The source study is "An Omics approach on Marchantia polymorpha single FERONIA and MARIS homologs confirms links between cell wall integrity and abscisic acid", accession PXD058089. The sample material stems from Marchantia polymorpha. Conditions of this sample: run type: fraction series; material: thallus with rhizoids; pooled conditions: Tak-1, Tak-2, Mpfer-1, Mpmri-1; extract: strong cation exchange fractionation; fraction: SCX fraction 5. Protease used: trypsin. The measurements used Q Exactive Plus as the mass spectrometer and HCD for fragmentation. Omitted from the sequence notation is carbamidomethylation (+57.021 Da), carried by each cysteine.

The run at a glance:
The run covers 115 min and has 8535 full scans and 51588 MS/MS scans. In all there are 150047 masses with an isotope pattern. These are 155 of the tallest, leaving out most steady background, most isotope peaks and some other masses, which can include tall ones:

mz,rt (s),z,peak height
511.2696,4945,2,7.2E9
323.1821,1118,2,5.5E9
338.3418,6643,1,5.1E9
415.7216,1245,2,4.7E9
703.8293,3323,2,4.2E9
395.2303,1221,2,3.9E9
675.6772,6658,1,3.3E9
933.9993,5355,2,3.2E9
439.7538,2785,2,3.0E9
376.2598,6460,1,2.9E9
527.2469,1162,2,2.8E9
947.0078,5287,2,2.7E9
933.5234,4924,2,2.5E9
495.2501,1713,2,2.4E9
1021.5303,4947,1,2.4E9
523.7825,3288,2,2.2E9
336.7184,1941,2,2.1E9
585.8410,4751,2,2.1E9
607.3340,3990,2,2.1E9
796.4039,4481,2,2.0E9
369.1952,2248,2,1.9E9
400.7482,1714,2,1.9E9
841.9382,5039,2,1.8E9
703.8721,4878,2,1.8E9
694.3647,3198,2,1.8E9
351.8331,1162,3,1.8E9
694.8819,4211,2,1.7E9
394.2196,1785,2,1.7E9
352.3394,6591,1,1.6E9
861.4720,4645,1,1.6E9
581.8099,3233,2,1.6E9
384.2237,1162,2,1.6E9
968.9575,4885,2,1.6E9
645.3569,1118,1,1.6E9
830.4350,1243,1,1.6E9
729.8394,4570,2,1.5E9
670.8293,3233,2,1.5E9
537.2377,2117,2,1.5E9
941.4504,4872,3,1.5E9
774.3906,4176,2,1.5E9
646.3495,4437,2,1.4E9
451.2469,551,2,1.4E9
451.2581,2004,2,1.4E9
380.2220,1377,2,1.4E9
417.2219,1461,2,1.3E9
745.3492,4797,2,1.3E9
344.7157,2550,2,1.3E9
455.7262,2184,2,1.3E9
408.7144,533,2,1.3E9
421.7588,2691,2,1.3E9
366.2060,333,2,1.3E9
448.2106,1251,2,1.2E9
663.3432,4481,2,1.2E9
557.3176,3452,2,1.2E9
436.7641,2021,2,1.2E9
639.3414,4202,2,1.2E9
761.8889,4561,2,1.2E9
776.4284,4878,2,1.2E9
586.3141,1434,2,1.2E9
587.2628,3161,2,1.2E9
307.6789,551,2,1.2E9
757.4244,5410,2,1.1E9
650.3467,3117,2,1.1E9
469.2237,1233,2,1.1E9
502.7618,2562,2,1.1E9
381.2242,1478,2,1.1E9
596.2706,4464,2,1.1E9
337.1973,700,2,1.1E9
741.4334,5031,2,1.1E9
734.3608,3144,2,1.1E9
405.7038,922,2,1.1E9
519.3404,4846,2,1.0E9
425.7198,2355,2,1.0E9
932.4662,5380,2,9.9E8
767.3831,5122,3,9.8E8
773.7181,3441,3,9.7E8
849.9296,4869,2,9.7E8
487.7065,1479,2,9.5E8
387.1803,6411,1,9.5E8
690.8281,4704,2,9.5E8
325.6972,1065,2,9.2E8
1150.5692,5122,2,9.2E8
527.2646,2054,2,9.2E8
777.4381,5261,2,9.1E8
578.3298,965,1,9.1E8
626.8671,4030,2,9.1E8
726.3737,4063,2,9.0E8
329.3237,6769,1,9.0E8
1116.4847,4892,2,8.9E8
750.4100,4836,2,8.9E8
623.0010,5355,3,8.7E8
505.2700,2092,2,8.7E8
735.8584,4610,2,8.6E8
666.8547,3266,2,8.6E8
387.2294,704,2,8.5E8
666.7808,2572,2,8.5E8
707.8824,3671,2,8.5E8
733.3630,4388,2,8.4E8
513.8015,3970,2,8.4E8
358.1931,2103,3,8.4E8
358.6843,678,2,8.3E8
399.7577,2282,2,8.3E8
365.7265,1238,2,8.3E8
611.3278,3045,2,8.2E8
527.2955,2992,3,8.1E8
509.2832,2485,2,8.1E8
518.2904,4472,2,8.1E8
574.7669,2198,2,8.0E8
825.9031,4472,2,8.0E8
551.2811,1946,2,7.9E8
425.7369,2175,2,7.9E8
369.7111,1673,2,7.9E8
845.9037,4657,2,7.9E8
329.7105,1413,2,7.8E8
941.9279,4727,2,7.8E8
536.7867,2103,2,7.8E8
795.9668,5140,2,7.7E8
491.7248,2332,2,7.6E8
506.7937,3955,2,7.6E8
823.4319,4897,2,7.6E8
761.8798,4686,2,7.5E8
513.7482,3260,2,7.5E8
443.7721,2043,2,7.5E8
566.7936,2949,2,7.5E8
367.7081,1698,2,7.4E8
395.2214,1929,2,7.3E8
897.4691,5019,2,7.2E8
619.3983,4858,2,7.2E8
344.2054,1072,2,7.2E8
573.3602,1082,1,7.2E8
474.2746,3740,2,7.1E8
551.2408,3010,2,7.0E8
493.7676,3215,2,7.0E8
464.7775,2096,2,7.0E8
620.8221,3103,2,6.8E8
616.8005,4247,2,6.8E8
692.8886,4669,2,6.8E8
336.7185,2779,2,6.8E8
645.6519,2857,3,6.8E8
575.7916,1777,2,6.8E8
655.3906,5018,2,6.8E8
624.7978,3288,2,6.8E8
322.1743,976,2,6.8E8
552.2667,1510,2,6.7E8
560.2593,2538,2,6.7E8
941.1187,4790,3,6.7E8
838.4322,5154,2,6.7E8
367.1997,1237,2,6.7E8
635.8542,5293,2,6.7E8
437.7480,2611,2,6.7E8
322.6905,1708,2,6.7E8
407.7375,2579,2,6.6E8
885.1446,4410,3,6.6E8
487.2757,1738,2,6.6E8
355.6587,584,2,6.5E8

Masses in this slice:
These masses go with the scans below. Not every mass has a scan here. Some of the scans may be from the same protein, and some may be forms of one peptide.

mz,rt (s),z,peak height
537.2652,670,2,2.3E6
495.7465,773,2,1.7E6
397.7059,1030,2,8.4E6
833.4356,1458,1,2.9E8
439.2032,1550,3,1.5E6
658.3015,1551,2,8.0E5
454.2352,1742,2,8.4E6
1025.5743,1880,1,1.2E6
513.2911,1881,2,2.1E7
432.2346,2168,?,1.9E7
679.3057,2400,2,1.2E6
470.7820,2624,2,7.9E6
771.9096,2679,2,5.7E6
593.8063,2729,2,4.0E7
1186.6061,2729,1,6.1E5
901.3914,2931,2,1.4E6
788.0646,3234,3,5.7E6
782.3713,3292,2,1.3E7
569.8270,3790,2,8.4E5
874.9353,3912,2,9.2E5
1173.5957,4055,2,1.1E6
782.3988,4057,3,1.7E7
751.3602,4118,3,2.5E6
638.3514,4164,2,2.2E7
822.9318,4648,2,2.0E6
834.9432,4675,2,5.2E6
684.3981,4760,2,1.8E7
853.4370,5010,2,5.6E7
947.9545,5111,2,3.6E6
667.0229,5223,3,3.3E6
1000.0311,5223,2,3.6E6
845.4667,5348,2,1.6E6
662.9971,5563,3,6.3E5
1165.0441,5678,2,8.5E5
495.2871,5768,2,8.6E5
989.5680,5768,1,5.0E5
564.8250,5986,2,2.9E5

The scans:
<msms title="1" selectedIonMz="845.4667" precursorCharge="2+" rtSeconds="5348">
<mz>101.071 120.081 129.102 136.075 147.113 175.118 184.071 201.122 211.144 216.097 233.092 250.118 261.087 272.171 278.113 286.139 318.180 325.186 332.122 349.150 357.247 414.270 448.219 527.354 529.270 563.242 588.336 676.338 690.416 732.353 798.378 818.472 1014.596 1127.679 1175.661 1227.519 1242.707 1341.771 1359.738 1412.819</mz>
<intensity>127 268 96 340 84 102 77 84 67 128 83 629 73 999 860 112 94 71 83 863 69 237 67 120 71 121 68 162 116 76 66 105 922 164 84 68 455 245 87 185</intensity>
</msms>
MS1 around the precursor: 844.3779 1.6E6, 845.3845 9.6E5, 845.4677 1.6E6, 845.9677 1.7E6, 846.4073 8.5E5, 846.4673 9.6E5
Candidate sequences:
#1 NYAVDLPVQYLGPLK	99%
Fragment matches: 101.071 [immonium Q] | 129.102 [y1-H2O] | 136.075 [immonium Y] | 147.113 [y1] | 211.144 [internal LP] | 250.118 [a2] | 261.087 [b2-NH3] | 278.113 [b2] | 286.139 [internal AVD] | 325.186 [internal PVQ] | 332.122 [b3-NH3] | 349.150 [b3] | 357.247 [y3] | 414.270 [y4] | 448.219 [b4] | 527.354 [y5] | 563.242 [b5] | 690.416 [y6] | 818.472 [y7] | 1014.596 [y9] | 1127.679 [y10] | 1242.707 [y11] | 1341.771 [y12] | 1412.819 [y13]

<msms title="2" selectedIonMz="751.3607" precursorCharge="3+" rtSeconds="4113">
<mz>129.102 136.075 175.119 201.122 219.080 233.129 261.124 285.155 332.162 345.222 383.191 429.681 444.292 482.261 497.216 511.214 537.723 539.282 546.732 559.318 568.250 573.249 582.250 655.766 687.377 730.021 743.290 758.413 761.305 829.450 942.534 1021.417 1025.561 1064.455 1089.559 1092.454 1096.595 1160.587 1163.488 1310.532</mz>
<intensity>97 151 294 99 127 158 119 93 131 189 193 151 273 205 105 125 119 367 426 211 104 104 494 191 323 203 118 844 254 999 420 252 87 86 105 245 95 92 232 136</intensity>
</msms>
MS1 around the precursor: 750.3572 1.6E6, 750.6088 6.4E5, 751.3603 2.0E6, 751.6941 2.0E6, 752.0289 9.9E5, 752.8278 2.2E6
Candidate sequences:
#1 ADRDESSPYAAM(+15.99)LAAQDVAVR	99%
Fragment matches: 136.075 [immonium Y] | 175.119 [y1] | 219.080 [internal AM(+15.99)] | 233.129 [internal PY-CO] | 261.124 [internal PY] | 332.162 [internal PYA] | 345.222 [y3] | 429.681 [b8++] | 444.292 [y4] | 511.214 [b9++] | 537.723 [b10-H2O++] | 546.732 [b10++] | 559.318 [y5] | 573.249 [b11-H2O++] | 582.250 [b11++] | 655.766 [b12++] | 687.377 [y6] | 730.021 [precursor-CH4SO+++] | 743.290 [b7-H2O] | 758.413 [y7] | 761.305 [b7] | 829.450 [y8] | 942.534 [y9] | 1021.417 [b9] | 1064.455 [a10] | 1089.559 [y10] | 1092.454 [b10] | 1163.488 [b11] | 1310.532 [b12]

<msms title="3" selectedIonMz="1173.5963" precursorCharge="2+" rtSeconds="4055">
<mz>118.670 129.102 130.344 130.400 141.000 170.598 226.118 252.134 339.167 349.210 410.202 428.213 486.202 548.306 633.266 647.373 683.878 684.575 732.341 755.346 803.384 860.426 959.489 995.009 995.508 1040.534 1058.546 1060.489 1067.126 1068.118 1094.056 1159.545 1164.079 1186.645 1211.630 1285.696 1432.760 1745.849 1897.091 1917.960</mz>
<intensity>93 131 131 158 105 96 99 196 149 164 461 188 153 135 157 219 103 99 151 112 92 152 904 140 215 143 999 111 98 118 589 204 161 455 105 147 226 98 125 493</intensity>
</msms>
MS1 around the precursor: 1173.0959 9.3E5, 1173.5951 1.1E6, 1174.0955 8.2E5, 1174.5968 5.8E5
Candidate sequences:
#1 ASPTAPQMEFVKPAGADVQATTK with an M+1 precursor	90%
Fragment matches: 129.102 [y1-H2O] | 226.118 [internal PQ] | 339.167 [b4-H2O] | 349.210 [y3] | 410.202 [b5-H2O] | 428.213 [b5] | 486.202 [internal PQME] | 548.306 [y5] | 633.266 [internal PQMEF] | 647.373 [y6] | 732.341 [internal PQMEFV] | 959.489 [y18++] | 995.009 [y19++] | 995.508 [y19++ isotope] | 1040.534 [y11-H2O] | 1058.546 [y11] | 1060.489 [b10] | 1094.056 [y21++] | 1159.545 [b11] | 1164.079 [precursor-H2O++] | 1186.645 [y12] | 1285.696 [y13] | 1432.760 [y14] | 1917.960 [y18]

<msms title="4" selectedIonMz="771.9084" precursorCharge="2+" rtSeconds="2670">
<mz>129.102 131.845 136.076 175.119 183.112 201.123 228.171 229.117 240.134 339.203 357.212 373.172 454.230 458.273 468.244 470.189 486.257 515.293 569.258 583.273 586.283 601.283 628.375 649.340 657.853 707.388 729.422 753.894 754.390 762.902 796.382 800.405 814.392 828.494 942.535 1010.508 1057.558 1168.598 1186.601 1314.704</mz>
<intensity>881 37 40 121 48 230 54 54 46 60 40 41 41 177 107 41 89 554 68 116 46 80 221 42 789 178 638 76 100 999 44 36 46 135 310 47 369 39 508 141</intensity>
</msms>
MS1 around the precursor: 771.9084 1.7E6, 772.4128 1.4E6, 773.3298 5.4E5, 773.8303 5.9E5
Candidate sequences:
#1 EVKEDNVTLGPSVR	99%
Fragment matches: 175.119 [y1] | 201.123 [a2] | 228.171 [internal VK] | 229.117 [b2] | 339.203 [b3-H2O] | 357.212 [b3] | 373.172 [internal KED] | 458.273 [y4] | 468.244 [b4-H2O] | 486.257 [b4] | 515.293 [y5] | 583.273 [b5-H2O] | 601.283 [b5] | 628.375 [y6] | 649.340 [y12-NH3++] | 657.853 [y12++] | 707.388 [y13++] | 729.422 [y7] | 762.902 [precursor-H2O++] | 796.382 [b7-H2O] | 814.392 [b7] | 828.494 [y8] | 942.535 [y9] | 1010.508 [b9-H2O] | 1057.558 [y10] | 1168.598 [y11-H2O] | 1186.601 [y11] | 1314.704 [y12]

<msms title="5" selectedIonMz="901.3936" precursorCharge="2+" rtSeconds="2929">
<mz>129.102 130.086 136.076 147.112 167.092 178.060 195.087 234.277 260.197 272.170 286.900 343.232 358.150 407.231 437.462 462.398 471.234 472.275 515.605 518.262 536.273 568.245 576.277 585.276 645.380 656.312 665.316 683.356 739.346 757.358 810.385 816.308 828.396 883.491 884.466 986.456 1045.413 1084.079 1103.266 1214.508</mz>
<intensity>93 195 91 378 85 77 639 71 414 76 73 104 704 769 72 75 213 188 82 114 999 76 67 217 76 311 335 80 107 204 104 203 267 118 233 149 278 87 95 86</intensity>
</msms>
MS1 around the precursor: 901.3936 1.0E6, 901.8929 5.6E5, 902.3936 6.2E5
Candidate sequences: no peptide assigned

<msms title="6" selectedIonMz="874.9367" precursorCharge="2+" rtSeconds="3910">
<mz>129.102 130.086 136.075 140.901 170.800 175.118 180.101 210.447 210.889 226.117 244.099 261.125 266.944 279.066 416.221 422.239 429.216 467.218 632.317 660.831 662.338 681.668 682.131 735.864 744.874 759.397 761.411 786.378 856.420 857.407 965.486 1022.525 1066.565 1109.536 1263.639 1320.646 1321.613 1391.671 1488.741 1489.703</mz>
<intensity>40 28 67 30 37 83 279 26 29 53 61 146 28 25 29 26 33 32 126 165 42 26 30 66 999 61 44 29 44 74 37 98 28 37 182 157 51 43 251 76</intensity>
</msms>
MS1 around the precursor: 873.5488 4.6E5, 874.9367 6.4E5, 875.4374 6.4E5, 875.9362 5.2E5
Candidate sequences:
#1 LM(+15.99)PAGPGSGGFVTESAVR	99%
Fragment matches: 175.118 [y1] | 226.117 [internal PAG] | 261.125 [b2] | 422.239 [b5-CH4SO] | 429.216 [b4] | 632.317 [y13++] | 660.831 [y14++] | 662.338 [y6] | 735.864 [y16-H2O++] | 744.874 [y16++] | 761.411 [y7] | 965.486 [y9] | 1022.525 [y10] | 1263.639 [y13] | 1320.646 [y14] | 1391.671 [y15] | 1488.741 [y16]

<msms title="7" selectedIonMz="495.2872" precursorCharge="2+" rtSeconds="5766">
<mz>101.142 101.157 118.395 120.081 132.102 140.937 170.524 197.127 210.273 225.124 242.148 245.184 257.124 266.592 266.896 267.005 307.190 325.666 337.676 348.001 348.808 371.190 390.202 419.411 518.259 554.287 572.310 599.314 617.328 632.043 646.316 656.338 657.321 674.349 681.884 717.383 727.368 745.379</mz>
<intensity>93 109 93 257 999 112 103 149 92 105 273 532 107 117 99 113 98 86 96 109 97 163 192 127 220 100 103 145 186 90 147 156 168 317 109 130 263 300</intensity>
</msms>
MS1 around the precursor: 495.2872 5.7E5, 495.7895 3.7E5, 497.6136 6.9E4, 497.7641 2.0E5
Candidate sequences:
#1 QLEFVGALL	99%
Fragment matches: 120.081 [immonium F] | 132.102 [y1] | 225.124 [b2-NH3] | 242.148 [b2] | 245.184 [y2] | 371.190 [b3] | 390.202 [internal LEF] | 518.259 [b4] | 599.314 [b5-H2O] | 617.328 [b5] | 656.338 [b6-H2O] | 657.321 [b6-NH3] | 674.349 [b6] | 727.368 [b7-H2O] | 745.379 [b7]

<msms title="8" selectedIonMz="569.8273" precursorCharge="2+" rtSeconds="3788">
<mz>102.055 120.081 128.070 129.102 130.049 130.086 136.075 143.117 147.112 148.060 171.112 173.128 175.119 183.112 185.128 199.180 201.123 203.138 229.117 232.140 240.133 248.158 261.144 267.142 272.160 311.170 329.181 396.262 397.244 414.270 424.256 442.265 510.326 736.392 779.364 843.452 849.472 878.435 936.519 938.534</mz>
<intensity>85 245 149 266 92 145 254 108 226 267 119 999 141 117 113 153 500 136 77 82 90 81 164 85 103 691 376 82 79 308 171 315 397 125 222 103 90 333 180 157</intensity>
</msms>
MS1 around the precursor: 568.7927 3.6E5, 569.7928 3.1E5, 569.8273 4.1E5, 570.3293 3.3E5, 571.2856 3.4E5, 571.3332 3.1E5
Candidate sequences:
#1 SIADNKPPLIA	90%
Fragment matches: 173.128 [a2] | 183.112 [b2-H2O] | 185.128 [y2-H2O] | 201.123 [b2] | 203.138 [y2] | 272.160 [b3] | 510.326 [y5] | 849.472 [y8-H2O] | 936.519 [b9] | 938.534 [y9]

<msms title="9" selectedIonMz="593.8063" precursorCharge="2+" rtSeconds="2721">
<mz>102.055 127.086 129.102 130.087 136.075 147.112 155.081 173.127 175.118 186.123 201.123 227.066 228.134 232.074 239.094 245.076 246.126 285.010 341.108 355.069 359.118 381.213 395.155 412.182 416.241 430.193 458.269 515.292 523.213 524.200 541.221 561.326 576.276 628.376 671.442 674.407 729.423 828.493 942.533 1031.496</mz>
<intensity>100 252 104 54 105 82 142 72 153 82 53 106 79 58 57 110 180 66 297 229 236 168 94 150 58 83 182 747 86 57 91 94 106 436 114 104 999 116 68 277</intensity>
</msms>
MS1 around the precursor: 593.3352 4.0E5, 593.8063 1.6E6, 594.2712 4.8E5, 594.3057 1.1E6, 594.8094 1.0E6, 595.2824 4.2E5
Relative to scan 4, this peptide measures about 356.20 Da lighter. Shared peaks include that scan's y1, y4, y5, y6, y7, y8 and y9. Moved by the same mass: scan 4's b5 to 245.076 (b2 here).
Candidate sequences:
#1 EDNVTLGPSVR	99%
Fragment matches: 102.055 [a1] | 127.086 [internal GP-CO] | 155.081 [internal GP] | 173.127 [internal VT-CO] | 175.118 [y1] | 201.123 [internal VT] | 227.066 [b2-H2O] | 245.076 [b2] | 341.108 [b3-H2O] | 359.118 [b3] | 430.193 [internal DNVT] | 458.269 [y4] | 515.292 [y5] | 541.221 [b5-H2O] | 628.376 [y6] | 729.423 [y7] | 828.493 [y8] | 942.533 [y9]

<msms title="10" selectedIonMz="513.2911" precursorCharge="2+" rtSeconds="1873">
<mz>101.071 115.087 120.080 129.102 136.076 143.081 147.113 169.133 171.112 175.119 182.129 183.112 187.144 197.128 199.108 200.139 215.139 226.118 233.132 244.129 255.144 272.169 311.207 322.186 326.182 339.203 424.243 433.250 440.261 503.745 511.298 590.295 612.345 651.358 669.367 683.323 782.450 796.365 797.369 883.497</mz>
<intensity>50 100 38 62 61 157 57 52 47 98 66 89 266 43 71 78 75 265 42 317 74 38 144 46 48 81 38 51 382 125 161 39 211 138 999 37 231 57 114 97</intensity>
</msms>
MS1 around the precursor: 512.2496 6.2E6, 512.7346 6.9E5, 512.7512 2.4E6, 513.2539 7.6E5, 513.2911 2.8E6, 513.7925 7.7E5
Candidate sequences:
#1 AATLGTAPAPR	99%
Fragment matches: 115.087 [a2] | 143.081 [b2] | 171.112 [internal LG] | 175.119 [y1] | 187.144 [internal TL-CO] | 197.128 [internal TL-H2O] | 215.139 [internal TL] | 226.118 [b3-H2O] | 244.129 [b3] | 255.144 [y2-NH3] | 272.169 [y2] | 326.182 [y3-NH3] | 339.203 [b4-H2O] | 433.250 [y9-H2O++] | 440.261 [y4] | 511.298 [y5] | 612.345 [y6] | 651.358 [y7-H2O] | 669.367 [y7] | 782.450 [y8] | 883.497 [y9]

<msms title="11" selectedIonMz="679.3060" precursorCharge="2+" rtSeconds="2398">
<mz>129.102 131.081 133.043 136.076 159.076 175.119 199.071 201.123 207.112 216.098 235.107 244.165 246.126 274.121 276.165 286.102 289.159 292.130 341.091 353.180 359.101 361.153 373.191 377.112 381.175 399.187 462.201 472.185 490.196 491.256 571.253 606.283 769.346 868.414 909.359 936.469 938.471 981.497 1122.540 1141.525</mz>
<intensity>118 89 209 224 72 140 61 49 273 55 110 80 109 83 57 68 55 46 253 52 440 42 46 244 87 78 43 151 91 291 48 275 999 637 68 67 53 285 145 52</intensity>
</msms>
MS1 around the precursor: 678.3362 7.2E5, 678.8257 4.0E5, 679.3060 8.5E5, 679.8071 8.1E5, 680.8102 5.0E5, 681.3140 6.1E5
Candidate sequences:
#1 ESCLVYDSQTR	99%
Fragment matches: 133.043 [immonium C(cam)] | 136.076 [immonium Y] | 175.119 [y1] | 199.071 [b2-H2O] | 216.098 [internal SQ] | 246.126 [internal CL-CO] | 274.121 [internal CL] | 276.165 [y2] | 359.101 [b3-H2O] | 361.153 [internal SCL] | 373.191 [internal CLV] | 377.112 [b3] | 462.201 [a4] | 472.185 [b4-H2O] | 490.196 [b4] | 491.256 [y4] | 571.253 [b5-H2O] | 606.283 [y5] | 769.346 [y6] | 868.414 [y7] | 981.497 [y8] | 1141.525 [y9]

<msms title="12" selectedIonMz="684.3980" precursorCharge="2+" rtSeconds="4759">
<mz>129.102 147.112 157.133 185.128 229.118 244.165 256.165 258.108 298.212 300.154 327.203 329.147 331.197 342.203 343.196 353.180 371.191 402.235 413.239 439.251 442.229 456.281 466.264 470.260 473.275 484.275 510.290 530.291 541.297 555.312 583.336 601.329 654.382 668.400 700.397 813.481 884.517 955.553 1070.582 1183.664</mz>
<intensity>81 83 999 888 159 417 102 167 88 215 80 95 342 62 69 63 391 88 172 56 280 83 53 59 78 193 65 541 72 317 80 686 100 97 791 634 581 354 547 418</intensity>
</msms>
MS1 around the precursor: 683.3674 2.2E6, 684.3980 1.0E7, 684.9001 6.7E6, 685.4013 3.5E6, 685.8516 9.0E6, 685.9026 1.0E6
Candidate sequences:
#1 AILDAALVAGAASPK	99%
Fragment matches: 129.102 [y1-H2O] | 147.112 [y1] | 157.133 [a2] | 185.128 [b2] | 229.118 [internal LD] | 244.165 [y2] | 256.165 [internal AAL] | 258.108 [internal DAA] | 298.212 [b3] | 300.154 [internal LDA] | 331.197 [y3] | 342.203 [internal ILD] | 371.191 [internal LDAA] | 402.235 [y4] | 413.239 [b4] | 456.281 [a5] | 466.264 [b5-H2O] | 473.275 [y5] | 484.275 [b5] | 530.291 [y6] | 555.312 [b6] | 583.336 [y13-H2O++] | 601.329 [y7] | 668.400 [b7] | 700.397 [y8] | 813.481 [y9] | 884.517 [y10] | 955.553 [y11] | 1070.582 [y12] | 1183.664 [y13]

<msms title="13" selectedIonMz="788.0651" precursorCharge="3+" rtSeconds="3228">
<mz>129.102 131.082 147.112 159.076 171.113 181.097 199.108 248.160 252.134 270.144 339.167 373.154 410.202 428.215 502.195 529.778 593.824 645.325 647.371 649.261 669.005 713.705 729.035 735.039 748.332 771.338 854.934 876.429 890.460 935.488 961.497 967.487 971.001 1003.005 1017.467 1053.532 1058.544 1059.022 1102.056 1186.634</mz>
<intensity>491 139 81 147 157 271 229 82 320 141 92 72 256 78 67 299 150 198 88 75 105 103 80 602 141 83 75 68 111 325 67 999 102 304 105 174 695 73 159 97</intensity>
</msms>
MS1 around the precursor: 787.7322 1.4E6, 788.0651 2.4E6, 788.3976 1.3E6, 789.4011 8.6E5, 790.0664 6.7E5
Candidate sequences:
#1 ASPTAPQM(+15.99)EFVKPAGADVQATTK with an M+1 precursor	98%
Fragment matches: 129.102 [y1-H2O] | 131.082 [a2] | 147.112 [y1] | 159.076 [b2] | 171.113 [internal PT-CO] | 181.097 [internal PT-H2O] | 199.108 [internal PT] | 248.160 [y2] | 252.134 [internal PTA-H2O] | 270.144 [internal PTA] | 339.167 [b4-H2O] | 373.154 [internal PQM(+15.99)] | 410.202 [b5-H2O] | 428.215 [b5] | 502.195 [internal PQM(+15.99)E] | 529.778 [y11++] | 593.824 [y12++] | 647.371 [y6] | 649.261 [internal PQM(+15.99)EF] | 735.039 [y21+++] | 748.332 [internal PQM(+15.99)EFV] | 854.934 [y16++] | 890.460 [y9] | 935.488 [y18-CH4SO++] | 961.497 [y10] | 967.487 [y18++] | 971.001 [y19-CH4SO++] | 1003.005 [y19++] | 1053.532 [y20++] | 1058.544 [y11] | 1102.056 [y21++] | 1186.634 [y12]

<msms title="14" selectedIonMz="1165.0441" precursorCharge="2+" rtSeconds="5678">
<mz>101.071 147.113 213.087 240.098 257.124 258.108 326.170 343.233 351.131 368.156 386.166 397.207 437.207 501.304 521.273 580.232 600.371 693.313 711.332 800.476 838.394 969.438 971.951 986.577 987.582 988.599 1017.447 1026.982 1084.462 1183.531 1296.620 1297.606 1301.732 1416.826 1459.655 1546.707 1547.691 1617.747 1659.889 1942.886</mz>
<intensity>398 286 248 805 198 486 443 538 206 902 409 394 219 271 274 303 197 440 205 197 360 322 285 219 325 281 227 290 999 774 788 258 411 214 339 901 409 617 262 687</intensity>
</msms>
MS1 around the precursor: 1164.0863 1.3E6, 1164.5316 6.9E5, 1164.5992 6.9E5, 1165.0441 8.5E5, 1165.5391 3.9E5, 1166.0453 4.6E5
Candidate sequences:
#1 EQQPDLASYLVDMSTECITK with an M+1 precursor	99%
Fragment matches: 101.071 [immonium Q] | 147.113 [y1] | 213.087 [internal PD] | 240.098 [b2-H2O] | 257.124 [internal QQ] | 258.108 [b2] | 326.170 [internal PDL] | 343.233 [y3-H2O] | 368.156 [b3-H2O] | 386.166 [b3] | 397.207 [internal PDLA] | 521.273 [y4] | 580.232 [b5-H2O] | 693.313 [b6-H2O] | 711.332 [b6] | 838.394 [y7] | 969.438 [y8] | 971.951 [y17++] | 1026.982 [y18-H2O++] | 1084.462 [y9] | 1183.531 [y10] | 1296.620 [y11] | 1546.707 [y13] | 1617.747 [y14]

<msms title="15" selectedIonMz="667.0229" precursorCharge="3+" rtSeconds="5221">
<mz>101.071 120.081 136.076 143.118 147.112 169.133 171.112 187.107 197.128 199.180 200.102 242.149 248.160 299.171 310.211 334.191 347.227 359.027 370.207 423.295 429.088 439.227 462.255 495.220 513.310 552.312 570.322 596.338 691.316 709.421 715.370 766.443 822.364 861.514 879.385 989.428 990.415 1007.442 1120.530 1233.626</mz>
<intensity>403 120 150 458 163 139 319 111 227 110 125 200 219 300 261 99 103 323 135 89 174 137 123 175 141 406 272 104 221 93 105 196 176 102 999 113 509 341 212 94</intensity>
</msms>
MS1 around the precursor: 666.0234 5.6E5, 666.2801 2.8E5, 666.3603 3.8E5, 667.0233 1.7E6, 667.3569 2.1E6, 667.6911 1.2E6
Candidate sequences:
#1 AVQASLPVLIQGMNDDVTK	99%
Fragment matches: 101.071 [immonium Q] | 143.118 [a2] | 147.112 [y1] | 169.133 [internal PV-CO] | 171.112 [b2] | 197.128 [internal PV] | 200.102 [internal QA] | 242.149 [internal IQ] | 248.160 [y2] | 299.171 [b3] | 310.211 [internal LPV] | 347.227 [y3] | 370.207 [b4] | 423.295 [internal LPVL] | 439.227 [b5-H2O] | 462.255 [y4] | 495.220 [y9-H2O++] | 552.312 [b6-H2O] | 570.322 [b6] | 715.370 [y13++] | 766.443 [b8] | 822.364 [y7] | 861.514 [b9-H2O] | 879.385 [y8] | 989.428 [y9-H2O] | 990.415 [y9-NH3] | 1007.442 [y9] | 1120.530 [y10]

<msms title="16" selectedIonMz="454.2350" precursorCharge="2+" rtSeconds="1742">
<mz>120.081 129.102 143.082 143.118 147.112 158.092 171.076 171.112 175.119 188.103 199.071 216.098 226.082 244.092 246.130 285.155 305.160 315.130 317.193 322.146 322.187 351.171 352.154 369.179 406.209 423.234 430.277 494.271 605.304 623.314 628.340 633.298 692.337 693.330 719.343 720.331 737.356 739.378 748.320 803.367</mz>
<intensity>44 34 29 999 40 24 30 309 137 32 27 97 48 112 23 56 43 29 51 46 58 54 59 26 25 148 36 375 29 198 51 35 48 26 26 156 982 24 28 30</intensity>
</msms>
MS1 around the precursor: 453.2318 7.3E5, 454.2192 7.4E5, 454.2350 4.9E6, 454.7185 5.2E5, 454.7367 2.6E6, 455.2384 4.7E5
Candidate sequences:
#1 AVNEATFR	99%
Fragment matches: 120.081 [immonium F] | 143.118 [a2] | 158.092 [y1-NH3] | 171.112 [b2] | 175.119 [y1] | 216.098 [internal NE-CO] | 226.082 [internal NE-H2O] | 244.092 [internal NE] | 285.155 [b3] | 305.160 [y2-NH3] | 315.130 [internal NEA] | 322.187 [y2] | 369.179 [y6++] | 406.209 [y3-NH3] | 423.234 [y3] | 494.271 [y4] | 605.304 [y5-H2O] | 623.314 [y5] | 719.343 [y6-H2O] | 720.331 [y6-NH3] | 737.356 [y6]

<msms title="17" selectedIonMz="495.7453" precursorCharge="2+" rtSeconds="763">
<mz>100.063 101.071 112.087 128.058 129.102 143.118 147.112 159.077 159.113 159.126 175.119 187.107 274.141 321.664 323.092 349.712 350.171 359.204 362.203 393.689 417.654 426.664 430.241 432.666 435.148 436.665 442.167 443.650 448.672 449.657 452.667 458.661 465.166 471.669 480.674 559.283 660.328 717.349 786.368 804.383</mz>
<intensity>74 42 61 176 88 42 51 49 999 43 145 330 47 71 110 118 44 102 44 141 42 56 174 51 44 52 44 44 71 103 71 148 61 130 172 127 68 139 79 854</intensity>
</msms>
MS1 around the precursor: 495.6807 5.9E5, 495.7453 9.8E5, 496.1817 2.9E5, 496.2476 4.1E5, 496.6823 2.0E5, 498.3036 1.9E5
Candidate sequences:
#1 SVSGTEAPSR	99%
Fragment matches: 112.087 [immonium R-NH3] | 159.077 [internal GT] | 159.113 [a2] | 175.119 [y1] | 187.107 [b2] | 274.141 [b3] | 321.664 [y6-H2O++] | 350.171 [y7-H2O++] | 359.204 [y3] | 393.689 [y8-H2O++] | 430.241 [y4] | 559.283 [y5] | 660.328 [y6] | 717.349 [y7] | 786.368 [y8-H2O] | 804.383 [y8]

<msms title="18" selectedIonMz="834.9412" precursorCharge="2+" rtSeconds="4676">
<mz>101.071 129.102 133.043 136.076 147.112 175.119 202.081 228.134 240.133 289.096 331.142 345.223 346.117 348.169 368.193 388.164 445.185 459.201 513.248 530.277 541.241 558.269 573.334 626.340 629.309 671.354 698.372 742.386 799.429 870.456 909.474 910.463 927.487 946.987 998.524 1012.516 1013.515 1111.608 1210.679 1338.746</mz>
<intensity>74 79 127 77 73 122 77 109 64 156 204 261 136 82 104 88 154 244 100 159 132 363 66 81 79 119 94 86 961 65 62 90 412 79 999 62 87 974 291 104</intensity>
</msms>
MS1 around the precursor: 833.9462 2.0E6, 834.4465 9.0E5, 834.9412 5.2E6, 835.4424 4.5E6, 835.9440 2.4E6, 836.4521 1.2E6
Candidate sequences:
#1 LGCQVIAQPELDGLR	99%
Fragment matches: 101.071 [immonium Q] | 133.043 [immonium C(cam)] | 175.119 [y1] | 228.134 [internal QV] | 289.096 [internal CQ] | 331.142 [b3] | 345.223 [y3] | 346.117 [internal GCQ] | 388.164 [internal CQV] | 445.185 [internal GCQV] | 459.201 [b4] | 530.277 [a5] | 541.241 [b5-NH3] | 558.269 [b5] | 573.334 [y5] | 671.354 [b6] | 742.386 [b7] | 799.429 [y7] | 870.456 [b8] | 909.474 [y8-H2O] | 910.463 [y8-NH3] | 927.487 [y8] | 998.524 [y9] | 1111.608 [y10] | 1210.679 [y11] | 1338.746 [y12]

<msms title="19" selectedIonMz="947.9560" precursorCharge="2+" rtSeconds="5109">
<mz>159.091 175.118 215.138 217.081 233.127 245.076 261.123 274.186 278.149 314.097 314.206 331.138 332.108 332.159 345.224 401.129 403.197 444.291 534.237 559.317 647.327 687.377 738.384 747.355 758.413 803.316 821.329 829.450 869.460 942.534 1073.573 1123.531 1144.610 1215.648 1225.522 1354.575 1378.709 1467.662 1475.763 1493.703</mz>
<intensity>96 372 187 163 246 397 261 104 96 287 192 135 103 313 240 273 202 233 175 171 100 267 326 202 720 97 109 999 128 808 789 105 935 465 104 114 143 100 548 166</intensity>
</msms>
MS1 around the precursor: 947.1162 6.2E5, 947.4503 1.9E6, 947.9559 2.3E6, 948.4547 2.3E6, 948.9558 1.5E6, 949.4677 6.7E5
Candidate sequences:
#1 DESSPYAAMLAAQDVAVR with an M+1 precursor	99%
Fragment matches: 175.118 [y1] | 217.081 [a2] | 233.127 [internal PY-CO] | 245.076 [b2] | 261.123 [internal PY] | 274.186 [y2] | 314.097 [b3-H2O] | 332.108 [b3] | 332.159 [internal PYA] | 345.224 [y3] | 401.129 [b4-H2O] | 403.197 [internal PYAA] | 444.291 [y4] | 534.237 [internal PYAAM] | 559.317 [y5] | 687.377 [y6] | 738.384 [y14++] | 758.413 [y7] | 803.316 [b8-H2O] | 821.329 [b8] | 829.450 [y8] | 942.534 [y9] | 1073.573 [y10] | 1144.610 [y11] | 1215.648 [y12] | 1378.709 [y13] | 1475.763 [y14]

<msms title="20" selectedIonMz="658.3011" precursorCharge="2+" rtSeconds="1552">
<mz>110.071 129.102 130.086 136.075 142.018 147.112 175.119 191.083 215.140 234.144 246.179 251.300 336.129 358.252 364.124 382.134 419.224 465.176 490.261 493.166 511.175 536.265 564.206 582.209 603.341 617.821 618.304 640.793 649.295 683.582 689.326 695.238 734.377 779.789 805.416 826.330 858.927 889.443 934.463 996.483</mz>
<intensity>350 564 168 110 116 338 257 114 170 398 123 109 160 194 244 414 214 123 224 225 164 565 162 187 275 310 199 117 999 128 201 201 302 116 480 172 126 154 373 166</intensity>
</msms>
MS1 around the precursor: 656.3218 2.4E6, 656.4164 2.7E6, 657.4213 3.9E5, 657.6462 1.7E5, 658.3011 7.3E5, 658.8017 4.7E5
Candidate sequences:
#1 EDHEAMLAGGASK	99%
Fragment matches: 110.071 [immonium H] | 129.102 [y1-H2O] | 130.086 [y1-NH3] | 147.112 [y1] | 234.144 [y2] | 364.124 [b3-H2O] | 382.134 [b3] | 419.224 [y5] | 490.261 [y6] | 493.166 [b4-H2O] | 511.175 [b4] | 536.265 [y11++] | 564.206 [b5-H2O] | 582.209 [b5] | 603.341 [y7] | 649.295 [precursor-H2O++] | 695.238 [b6-H2O] | 734.377 [y8] | 805.416 [y9] | 826.330 [b7] | 934.463 [y10]

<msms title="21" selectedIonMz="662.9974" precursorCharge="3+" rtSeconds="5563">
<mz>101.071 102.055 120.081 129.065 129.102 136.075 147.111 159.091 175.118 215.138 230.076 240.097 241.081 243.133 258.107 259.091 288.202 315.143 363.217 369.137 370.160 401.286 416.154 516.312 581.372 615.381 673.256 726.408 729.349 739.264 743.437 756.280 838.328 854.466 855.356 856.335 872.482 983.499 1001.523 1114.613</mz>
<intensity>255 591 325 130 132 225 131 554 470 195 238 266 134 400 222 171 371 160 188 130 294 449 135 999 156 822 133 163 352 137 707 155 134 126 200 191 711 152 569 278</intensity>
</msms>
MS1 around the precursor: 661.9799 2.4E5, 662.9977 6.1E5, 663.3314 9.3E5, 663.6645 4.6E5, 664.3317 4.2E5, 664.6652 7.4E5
Candidate sequences:
#1 DNWQETVLEEQVDILR	99%
Fragment matches: 101.071 [immonium Q] | 102.055 [immonium E] | 159.091 [immonium W] | 175.118 [y1] | 215.138 [internal LE-CO] | 230.076 [b2] | 240.097 [internal QE-H2O] | 241.081 [internal EE-H2O] | 243.133 [internal LE] | 258.107 [internal QE] | 259.091 [internal EE] | 288.202 [y2] | 315.143 [internal WQ] | 363.217 [y6-H2O++] | 401.286 [y3] | 416.154 [b3] | 516.312 [y4] | 615.381 [y5] | 673.256 [b5] | 726.408 [y6-NH3] | 743.437 [y6] | 854.466 [y7-H2O] | 855.356 [b7-H2O] | 872.482 [y7] | 1001.523 [y8] | 1114.613 [y9]

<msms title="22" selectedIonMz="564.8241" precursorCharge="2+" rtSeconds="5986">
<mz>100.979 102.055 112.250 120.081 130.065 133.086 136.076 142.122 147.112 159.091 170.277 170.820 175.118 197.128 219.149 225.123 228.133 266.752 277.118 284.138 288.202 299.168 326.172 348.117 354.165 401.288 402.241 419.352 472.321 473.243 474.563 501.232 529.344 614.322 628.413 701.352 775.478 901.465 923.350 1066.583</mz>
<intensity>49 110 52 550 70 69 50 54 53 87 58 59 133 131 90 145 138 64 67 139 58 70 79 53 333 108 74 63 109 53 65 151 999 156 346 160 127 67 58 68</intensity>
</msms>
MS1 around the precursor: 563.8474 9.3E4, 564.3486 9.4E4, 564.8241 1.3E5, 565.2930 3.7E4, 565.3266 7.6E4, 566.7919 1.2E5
Candidate sequences:
#1 (-17.03)-QLEFVGALLR	99%
Fragment matches: 102.055 [immonium E] | 120.081 [immonium F] | 175.118 [y1] | 197.128 [a2] | 225.123 [b2] | 228.133 [internal VGA] | 277.118 [internal EF] | 288.202 [y2] | 326.172 [a3] | 354.165 [b3] | 401.288 [y3] | 472.321 [y4] | 501.232 [b4] | 529.344 [y5] | 628.413 [y6] | 775.478 [y7]

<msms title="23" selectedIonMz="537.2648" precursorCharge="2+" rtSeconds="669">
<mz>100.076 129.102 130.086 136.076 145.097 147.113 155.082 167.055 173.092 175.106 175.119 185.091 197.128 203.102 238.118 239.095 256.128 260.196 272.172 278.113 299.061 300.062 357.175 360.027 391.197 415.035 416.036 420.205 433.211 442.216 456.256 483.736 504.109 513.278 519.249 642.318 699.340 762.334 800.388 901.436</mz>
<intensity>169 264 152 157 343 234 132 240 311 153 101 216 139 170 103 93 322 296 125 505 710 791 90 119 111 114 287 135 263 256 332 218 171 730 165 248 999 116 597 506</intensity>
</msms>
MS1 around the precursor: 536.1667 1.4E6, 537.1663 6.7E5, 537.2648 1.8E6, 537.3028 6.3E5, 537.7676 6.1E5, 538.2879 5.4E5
Candidate sequences:
#1 ATTTGEGPSPR	99%
Fragment matches: 145.097 [a2] | 155.082 [b2-H2O] | 173.092 [b2] | 175.106 [internal TT-CO] | 175.119 [y1] | 185.091 [internal PS] | 203.102 [internal TT] | 256.128 [b3-H2O] | 272.172 [y2] | 357.175 [b4-H2O] | 442.216 [y9-H2O++] | 456.256 [y4] | 513.278 [y5] | 642.318 [y6] | 699.340 [y7] | 800.388 [y8] | 901.436 [y9]

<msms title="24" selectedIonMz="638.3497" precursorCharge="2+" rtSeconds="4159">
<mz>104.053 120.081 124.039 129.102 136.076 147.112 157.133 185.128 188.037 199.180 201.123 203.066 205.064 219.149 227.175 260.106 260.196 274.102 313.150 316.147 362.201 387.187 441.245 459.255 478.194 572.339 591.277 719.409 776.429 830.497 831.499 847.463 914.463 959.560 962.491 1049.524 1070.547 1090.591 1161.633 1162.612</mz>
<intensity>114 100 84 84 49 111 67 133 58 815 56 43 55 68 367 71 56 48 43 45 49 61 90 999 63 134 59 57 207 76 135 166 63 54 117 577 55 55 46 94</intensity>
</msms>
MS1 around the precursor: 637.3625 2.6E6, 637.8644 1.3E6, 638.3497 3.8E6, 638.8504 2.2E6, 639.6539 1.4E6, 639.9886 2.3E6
Candidate sequences:
#1 ILSDAGFIPSQK	99%
Fragment matches: 120.081 [immonium F] | 129.102 [y1-H2O] | 147.112 [y1] | 199.180 [a2] | 201.123 [internal LS] | 203.066 [internal SD] | 227.175 [b2] | 274.102 [internal SDA] | 313.150 [internal PSQ] | 316.147 [internal LSD] | 362.201 [y3] | 387.187 [internal LSDA] | 441.245 [y4-H2O] | 459.255 [y4] | 572.339 [y5] | 719.409 [y6] | 776.429 [y7] | 847.463 [y8] | 962.491 [y9] | 1049.524 [y10] | 1162.612 [y11]

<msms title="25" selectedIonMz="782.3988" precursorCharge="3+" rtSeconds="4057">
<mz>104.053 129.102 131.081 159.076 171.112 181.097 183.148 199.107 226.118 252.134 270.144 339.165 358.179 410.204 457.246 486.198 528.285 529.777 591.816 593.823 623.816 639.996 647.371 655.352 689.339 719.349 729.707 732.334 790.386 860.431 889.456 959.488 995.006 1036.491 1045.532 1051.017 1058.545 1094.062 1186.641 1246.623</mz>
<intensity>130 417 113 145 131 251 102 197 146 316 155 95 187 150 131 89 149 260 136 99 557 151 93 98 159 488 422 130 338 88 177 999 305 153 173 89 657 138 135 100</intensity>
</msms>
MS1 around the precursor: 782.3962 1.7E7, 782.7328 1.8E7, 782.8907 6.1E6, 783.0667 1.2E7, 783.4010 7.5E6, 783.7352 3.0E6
Candidate sequences:
#1 ASPTAPQMEFVKPAGADVQATTK	90%
Fragment matches: 104.053 [immonium M] | 129.102 [y1-H2O] | 131.081 [a2] | 159.076 [b2] | 226.118 [internal PAG] | 252.134 [internal PTA-H2O] | 270.144 [internal PTA] | 339.165 [b4-H2O] | 410.204 [b5-H2O] | 486.198 [internal PQME] | 529.777 [y11++] | 593.823 [y12++] | 647.371 [y6] | 729.707 [y21+++] | 732.334 [internal PQMEFV] | 959.488 [y18++] | 995.006 [y19++] | 1045.532 [y20++] | 1058.545 [y11] | 1094.062 [y21++] | 1186.641 [y12]
Likely co-fragmented peptide: VSMPIM(+15.99)VAPTAM(+15.99)QR, charge 2, m/z 782.39; its peaks: 528.285 [b5] | 719.349 [y6] | 790.386 [y7] | 889.456 [y8] | 1036.491 [y9] | 1246.623 [y11]

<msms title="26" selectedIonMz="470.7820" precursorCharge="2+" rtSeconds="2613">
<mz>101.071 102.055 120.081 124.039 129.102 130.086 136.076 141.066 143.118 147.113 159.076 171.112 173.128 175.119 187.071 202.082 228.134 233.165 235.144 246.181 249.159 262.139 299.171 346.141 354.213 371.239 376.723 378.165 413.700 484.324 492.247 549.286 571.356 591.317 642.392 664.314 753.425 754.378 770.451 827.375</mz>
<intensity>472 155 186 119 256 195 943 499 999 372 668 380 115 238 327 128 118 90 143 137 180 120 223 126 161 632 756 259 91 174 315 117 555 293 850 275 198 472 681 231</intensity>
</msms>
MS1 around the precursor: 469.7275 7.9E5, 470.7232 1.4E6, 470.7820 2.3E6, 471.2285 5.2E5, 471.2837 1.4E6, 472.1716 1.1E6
Candidate sequences:
#1 AVQASLPVR	99%
Fragment matches: 101.071 [immonium Q] | 141.066 [internal AS-H2O] | 143.118 [a2] | 159.076 [internal AS] | 171.112 [b2] | 175.119 [y1] | 228.134 [internal VQ] | 299.171 [b3] | 354.213 [y3-NH3] | 371.239 [y3] | 376.723 [y7-H2O++] | 484.324 [y4] | 571.356 [y5] | 642.392 [y6] | 753.425 [y7-NH3] | 770.451 [y7]

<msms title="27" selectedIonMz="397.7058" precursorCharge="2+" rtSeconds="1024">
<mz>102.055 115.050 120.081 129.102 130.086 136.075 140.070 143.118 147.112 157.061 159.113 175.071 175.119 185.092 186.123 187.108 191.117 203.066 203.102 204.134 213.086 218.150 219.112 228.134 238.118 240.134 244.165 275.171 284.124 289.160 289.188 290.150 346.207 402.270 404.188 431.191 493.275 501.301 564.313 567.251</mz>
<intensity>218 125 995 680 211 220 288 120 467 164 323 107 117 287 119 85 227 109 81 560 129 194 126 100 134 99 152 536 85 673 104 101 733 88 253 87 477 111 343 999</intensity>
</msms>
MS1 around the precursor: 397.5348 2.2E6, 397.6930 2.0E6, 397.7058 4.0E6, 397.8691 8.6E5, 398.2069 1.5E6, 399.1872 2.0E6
Candidate sequences:
#1 ETAFAAGK	99%
Fragment matches: 102.055 [a1] | 120.081 [immonium F] | 129.102 [y1-H2O] | 130.086 [y1-NH3] | 147.112 [y1] | 186.123 [y2-H2O] | 187.108 [y2-NH3] | 191.117 [internal AF-CO] | 203.102 [a2] | 204.134 [y2] | 213.086 [b2-H2O] | 219.112 [internal AF] | 275.171 [y3] | 284.124 [b3-H2O] | 290.150 [internal AFA] | 346.207 [y4] | 431.191 [b4-H2O] | 493.275 [y5] | 564.313 [y6]

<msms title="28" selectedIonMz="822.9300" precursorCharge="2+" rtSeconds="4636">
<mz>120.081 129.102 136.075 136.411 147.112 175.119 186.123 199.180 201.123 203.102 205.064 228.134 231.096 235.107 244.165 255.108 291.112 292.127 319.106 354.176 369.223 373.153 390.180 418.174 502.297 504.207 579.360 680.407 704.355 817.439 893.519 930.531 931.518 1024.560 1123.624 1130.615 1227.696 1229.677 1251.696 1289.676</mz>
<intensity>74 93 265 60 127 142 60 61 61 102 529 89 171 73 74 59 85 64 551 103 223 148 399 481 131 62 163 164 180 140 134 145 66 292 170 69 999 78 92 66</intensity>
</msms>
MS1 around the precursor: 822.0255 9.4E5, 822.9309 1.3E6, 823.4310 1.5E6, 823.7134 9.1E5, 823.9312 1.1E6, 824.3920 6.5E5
Candidate sequences:
#1 TEYGAVMNVTPLPPR	90%
Fragment matches: 136.075 [immonium Y] | 175.119 [y1] | 203.102 [a2] | 228.134 [internal GAV] | 231.096 [b2] | 292.127 [internal YGA] | 369.223 [y3] | 504.207 [b5-H2O] | 579.360 [y5] | 680.407 [y6] | 893.519 [y8] | 1024.560 [y9] | 1123.624 [y10] | 1251.696 [y12]
Likely co-fragmented peptide: M(+15.99)GNVPSIIISDGNIAK, charge 2, m/z 822.93; its peaks: 147.112 [y1] | 205.064 [b2] | 319.106 [b3] | 418.174 [b4] | 502.297 [y5] | 704.355 [y7] | 817.439 [y8] | 1227.696 [y12]

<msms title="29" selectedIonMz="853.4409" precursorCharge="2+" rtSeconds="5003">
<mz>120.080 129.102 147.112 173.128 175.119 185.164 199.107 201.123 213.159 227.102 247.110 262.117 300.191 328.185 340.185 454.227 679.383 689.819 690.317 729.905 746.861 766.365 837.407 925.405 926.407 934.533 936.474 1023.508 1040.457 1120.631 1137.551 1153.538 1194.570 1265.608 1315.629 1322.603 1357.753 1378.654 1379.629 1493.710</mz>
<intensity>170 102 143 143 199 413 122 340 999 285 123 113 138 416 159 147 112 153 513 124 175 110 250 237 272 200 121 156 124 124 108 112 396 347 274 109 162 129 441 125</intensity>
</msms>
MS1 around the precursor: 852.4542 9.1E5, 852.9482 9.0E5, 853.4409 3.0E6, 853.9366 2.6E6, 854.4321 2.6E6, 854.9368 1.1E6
Candidate sequences:
#1 VLDIAGNSVASDEIFR	99%
Fragment matches: 120.080 [immonium F] | 175.119 [y1] | 185.164 [a2] | 213.159 [b2] | 300.191 [a3] | 328.185 [b3] | 766.365 [y6] | 837.407 [y7] | 936.474 [y8] | 1023.508 [y9] | 1137.551 [y10] | 1194.570 [y11] | 1265.608 [y12] | 1493.710 [y14]

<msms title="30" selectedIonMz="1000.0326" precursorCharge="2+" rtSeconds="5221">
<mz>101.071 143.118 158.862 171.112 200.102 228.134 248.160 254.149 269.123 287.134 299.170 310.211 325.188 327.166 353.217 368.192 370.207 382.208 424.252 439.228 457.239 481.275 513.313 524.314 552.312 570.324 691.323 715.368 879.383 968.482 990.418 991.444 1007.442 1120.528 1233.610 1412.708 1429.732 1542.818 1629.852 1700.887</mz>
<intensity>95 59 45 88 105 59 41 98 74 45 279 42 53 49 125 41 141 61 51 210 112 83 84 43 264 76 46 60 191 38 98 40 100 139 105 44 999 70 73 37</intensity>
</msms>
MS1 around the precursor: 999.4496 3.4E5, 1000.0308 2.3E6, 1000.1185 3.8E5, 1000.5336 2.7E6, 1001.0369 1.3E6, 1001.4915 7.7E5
The same neutral mass as scan 15, in a different charge state and at about the same time. Recurring here: scan 15's b3, b4, b6, y2, y8, y9, y10 and y13++.
Candidate sequences:
#1 AVQASLPVLIQGMNDDVTK	99%
Fragment matches: 101.071 [immonium Q] | 143.118 [a2] | 171.112 [b2] | 200.102 [internal QA] | 228.134 [internal VQ] | 248.160 [y2] | 269.123 [internal QAS-H2O] | 287.134 [internal QAS] | 299.170 [b3] | 310.211 [internal LPV] | 370.207 [b4] | 439.228 [b5-H2O] | 457.239 [b5] | 552.312 [b6-H2O] | 570.324 [b6] | 691.323 [y6] | 715.368 [y13++] | 879.383 [y8] | 990.418 [y9-NH3] | 1007.442 [y9] | 1120.528 [y10] | 1233.610 [y11] | 1412.708 [y13-NH3] | 1429.732 [y13] | 1542.818 [y14] | 1629.852 [y15] | 1700.887 [y16]

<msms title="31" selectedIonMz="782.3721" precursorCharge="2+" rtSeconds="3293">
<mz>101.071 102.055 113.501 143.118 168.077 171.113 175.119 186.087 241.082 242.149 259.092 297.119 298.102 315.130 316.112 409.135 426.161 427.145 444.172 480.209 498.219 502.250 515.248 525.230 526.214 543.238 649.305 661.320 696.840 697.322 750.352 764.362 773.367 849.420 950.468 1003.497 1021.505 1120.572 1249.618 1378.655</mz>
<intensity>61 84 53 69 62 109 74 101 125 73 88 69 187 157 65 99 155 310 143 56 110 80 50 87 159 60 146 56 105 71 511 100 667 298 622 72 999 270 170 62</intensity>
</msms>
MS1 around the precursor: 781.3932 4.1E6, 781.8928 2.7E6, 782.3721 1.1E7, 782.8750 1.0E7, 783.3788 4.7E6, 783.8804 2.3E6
Candidate sequences:
#1 QGEEVATVTSNSWR	99%
Fragment matches: 101.071 [a1] | 102.055 [immonium E] | 143.118 [internal VA-CO] | 168.077 [b2-H2O] | 171.113 [internal VA] | 175.119 [y1] | 186.087 [b2] | 241.082 [internal EE-H2O] | 259.092 [internal EE] | 297.119 [b3-H2O] | 298.102 [b3-NH3] | 315.130 [b3] | 316.112 [internal GEE] | 426.161 [b4-H2O] | 427.145 [b4-NH3] | 444.172 [b4] | 502.250 [y9-H2O++] | 515.248 [a5] | 525.230 [b5-H2O] | 526.214 [b5-NH3] | 543.238 [b5] | 649.305 [y5] | 750.352 [y6] | 773.367 [precursor-H2O++] | 849.420 [y7] | 950.468 [y8] | 1003.497 [y9-H2O] | 1021.505 [y9] | 1120.572 [y10] | 1249.618 [y11] | 1378.655 [y12]

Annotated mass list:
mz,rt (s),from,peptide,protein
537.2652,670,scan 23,ATTTGEGPSPR,Uncharacterized protein (A0A2R6X7N6)
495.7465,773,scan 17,SVSGTEAPSR,Geranylgeranyl transferase type-2 subunit alpha (A0A176W1Q8)
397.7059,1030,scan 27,ETAFAAGK,Pyroglutamyl-peptidase I (A0A2R6XH38)
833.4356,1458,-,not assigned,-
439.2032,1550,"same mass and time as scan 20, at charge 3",EDHEAMLAGGASK,SET domain-containing protein (A0AAF6BQ92)
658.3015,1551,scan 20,EDHEAMLAGGASK,SET domain-containing protein (A0AAF6BQ92)
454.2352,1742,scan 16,AVNEATFR,Pyroglutamyl-peptidase I (A0A2R6XH38)
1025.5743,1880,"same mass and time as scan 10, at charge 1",AATLGTAPAPR,Uncharacterized protein (A0A2R6X7N6)
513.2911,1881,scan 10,AATLGTAPAPR,Uncharacterized protein (A0A2R6X7N6)
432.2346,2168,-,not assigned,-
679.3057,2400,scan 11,ESCLVYDSQTR,SET domain-containing protein (A0AAF6BQ92)
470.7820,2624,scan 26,AVQASLPVR,YbaK/aminoacyl-tRNA synthetase-associated domain-containing protein (A0AAF6BLV8)
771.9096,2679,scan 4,EVKEDNVTLGPSVR,40S ribosomal protein S14 (A0A176W5Q9)
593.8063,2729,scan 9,EDNVTLGPSVR,40S ribosomal protein S14 (A0A176W5Q9)
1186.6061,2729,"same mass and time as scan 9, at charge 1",EDNVTLGPSVR,40S ribosomal protein S14 (A0A176W5Q9)
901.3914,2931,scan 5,not assigned,-
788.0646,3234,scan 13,ASPTAPQM(+15.99)EFVKPAGADVQATTK with an M+1 precursor,YbaK/aminoacyl-tRNA synthetase-associated domain-containing protein (A0AAF6BLV8)
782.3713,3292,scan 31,QGEEVATVTSNSWR,YbaK/aminoacyl-tRNA synthetase-associated domain-containing protein (A0AAF6BLV8)
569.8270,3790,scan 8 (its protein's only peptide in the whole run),SIADNKPPLIA,AIG1-type G domain-containing protein (A0A176WQ71) (rests on one peptide)
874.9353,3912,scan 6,LM(+15.99)PAGPGSGGFVTESAVR,SET domain-containing protein (A0AAF6BQ92)
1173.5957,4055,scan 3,ASPTAPQMEFVKPAGADVQATTK with an M+1 precursor,YbaK/aminoacyl-tRNA synthetase-associated domain-containing protein (A0AAF6BLV8)
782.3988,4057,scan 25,ASPTAPQMEFVKPAGADVQATTK,YbaK/aminoacyl-tRNA synthetase-associated domain-containing protein (A0AAF6BLV8)
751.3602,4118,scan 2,ADRDESSPYAAM(+15.99)LAAQDVAVR,40S ribosomal protein S14 (A0A176W5Q9)
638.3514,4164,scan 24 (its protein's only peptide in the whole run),ILSDAGFIPSQK,Uncharacterized protein (A0A176VUB1) (rests on one peptide)
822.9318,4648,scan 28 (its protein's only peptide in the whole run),TEYGAVMNVTPLPPR,Uncharacterized protein (A0A176VW06) (rests on one peptide)
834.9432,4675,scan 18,LGCQVIAQPELDGLR,2Fe-2S ferredoxin (A0AAF6BUU0)
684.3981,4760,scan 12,AILDAALVAGAASPK,Pyroglutamyl-peptidase I (A0A2R6XH38)
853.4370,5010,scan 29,VLDIAGNSVASDEIFR,Geranylgeranyl transferase type-2 subunit alpha (A0A176W1Q8)
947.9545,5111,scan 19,DESSPYAAMLAAQDVAVR with an M+1 precursor,40S ribosomal protein S14 (A0A176W5Q9)
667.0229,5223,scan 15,AVQASLPVLIQGMNDDVTK,a variant or close relative of YbaK/aminoacyl-tRNA synthetase-associated domain-containing protein (A0AAF6BLV8)
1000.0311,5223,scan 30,AVQASLPVLIQGMNDDVTK,a variant or close relative of YbaK/aminoacyl-tRNA synthetase-associated domain-containing protein (A0AAF6BLV8)
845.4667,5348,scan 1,NYAVDLPVQYLGPLK,SET domain-containing protein (A0AAF6BQ92)
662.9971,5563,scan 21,DNWQETVLEEQVDILR,Geranylgeranyl transferase type-2 subunit alpha (A0A176W1Q8)
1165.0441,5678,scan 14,EQQPDLASYLVDMSTECITK with an M+1 precursor,YbaK/aminoacyl-tRNA synthetase-associated domain-containing protein (A0AAF6BLV8)
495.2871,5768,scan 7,QLEFVGALL,Pyroglutamyl-peptidase I (A0A2R6XH38)
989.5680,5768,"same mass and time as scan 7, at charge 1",QLEFVGALL,Pyroglutamyl-peptidase I (A0A2R6XH38)
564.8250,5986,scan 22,(-17.03)-QLEFVGALLR,Pyroglutamyl-peptidase I (A0A2R6XH38)

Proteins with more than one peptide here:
- Scans 1, 6, 11 and 20: 4 peptides of SET domain-containing protein (Mp_6g09500, A0AAF6BQ92). These scans cover residues 188-218, 263-273 and 315-329 of its 494 residues.
- Scans 2, 4, 9 and 19: 4 peptides of 40S ribosomal protein S14 (AXG93_2167s1260, A0A176W5Q9). These scans cover residues 9-22 and 64-84 of its 151 residues.
- Scans 3, 13, 14, 15, 25, 26, 30 and 31: 5 peptides of YbaK/aminoacyl-tRNA synthetase-associated domain-containing protein (Mp_5g24570, A0AAF6BLV8) or of its close relatives.
- Scans 7, 12, 16, 22 and 27: 5 peptides of Pyroglutamyl-peptidase I (MARPO_0015s0188, A0A2R6XH38). These scans cover residues 70-84, 123-130, 156-163 and 220-229 of its 237 residues.
- Scans 10 and 23: 2 peptides of Uncharacterized protein (MARPO_0031s0090, A0A2R6X7N6). These scans cover residues 183-193 and 285-295 of its 554 residues.
- Scans 17, 21 and 29: 3 peptides of Geranylgeranyl transferase type-2 subunit alpha (AXG93_1774s1030, A0A176W1Q8). These scans cover residues 312-321, 425-440 and 650-665 of its 685 residues.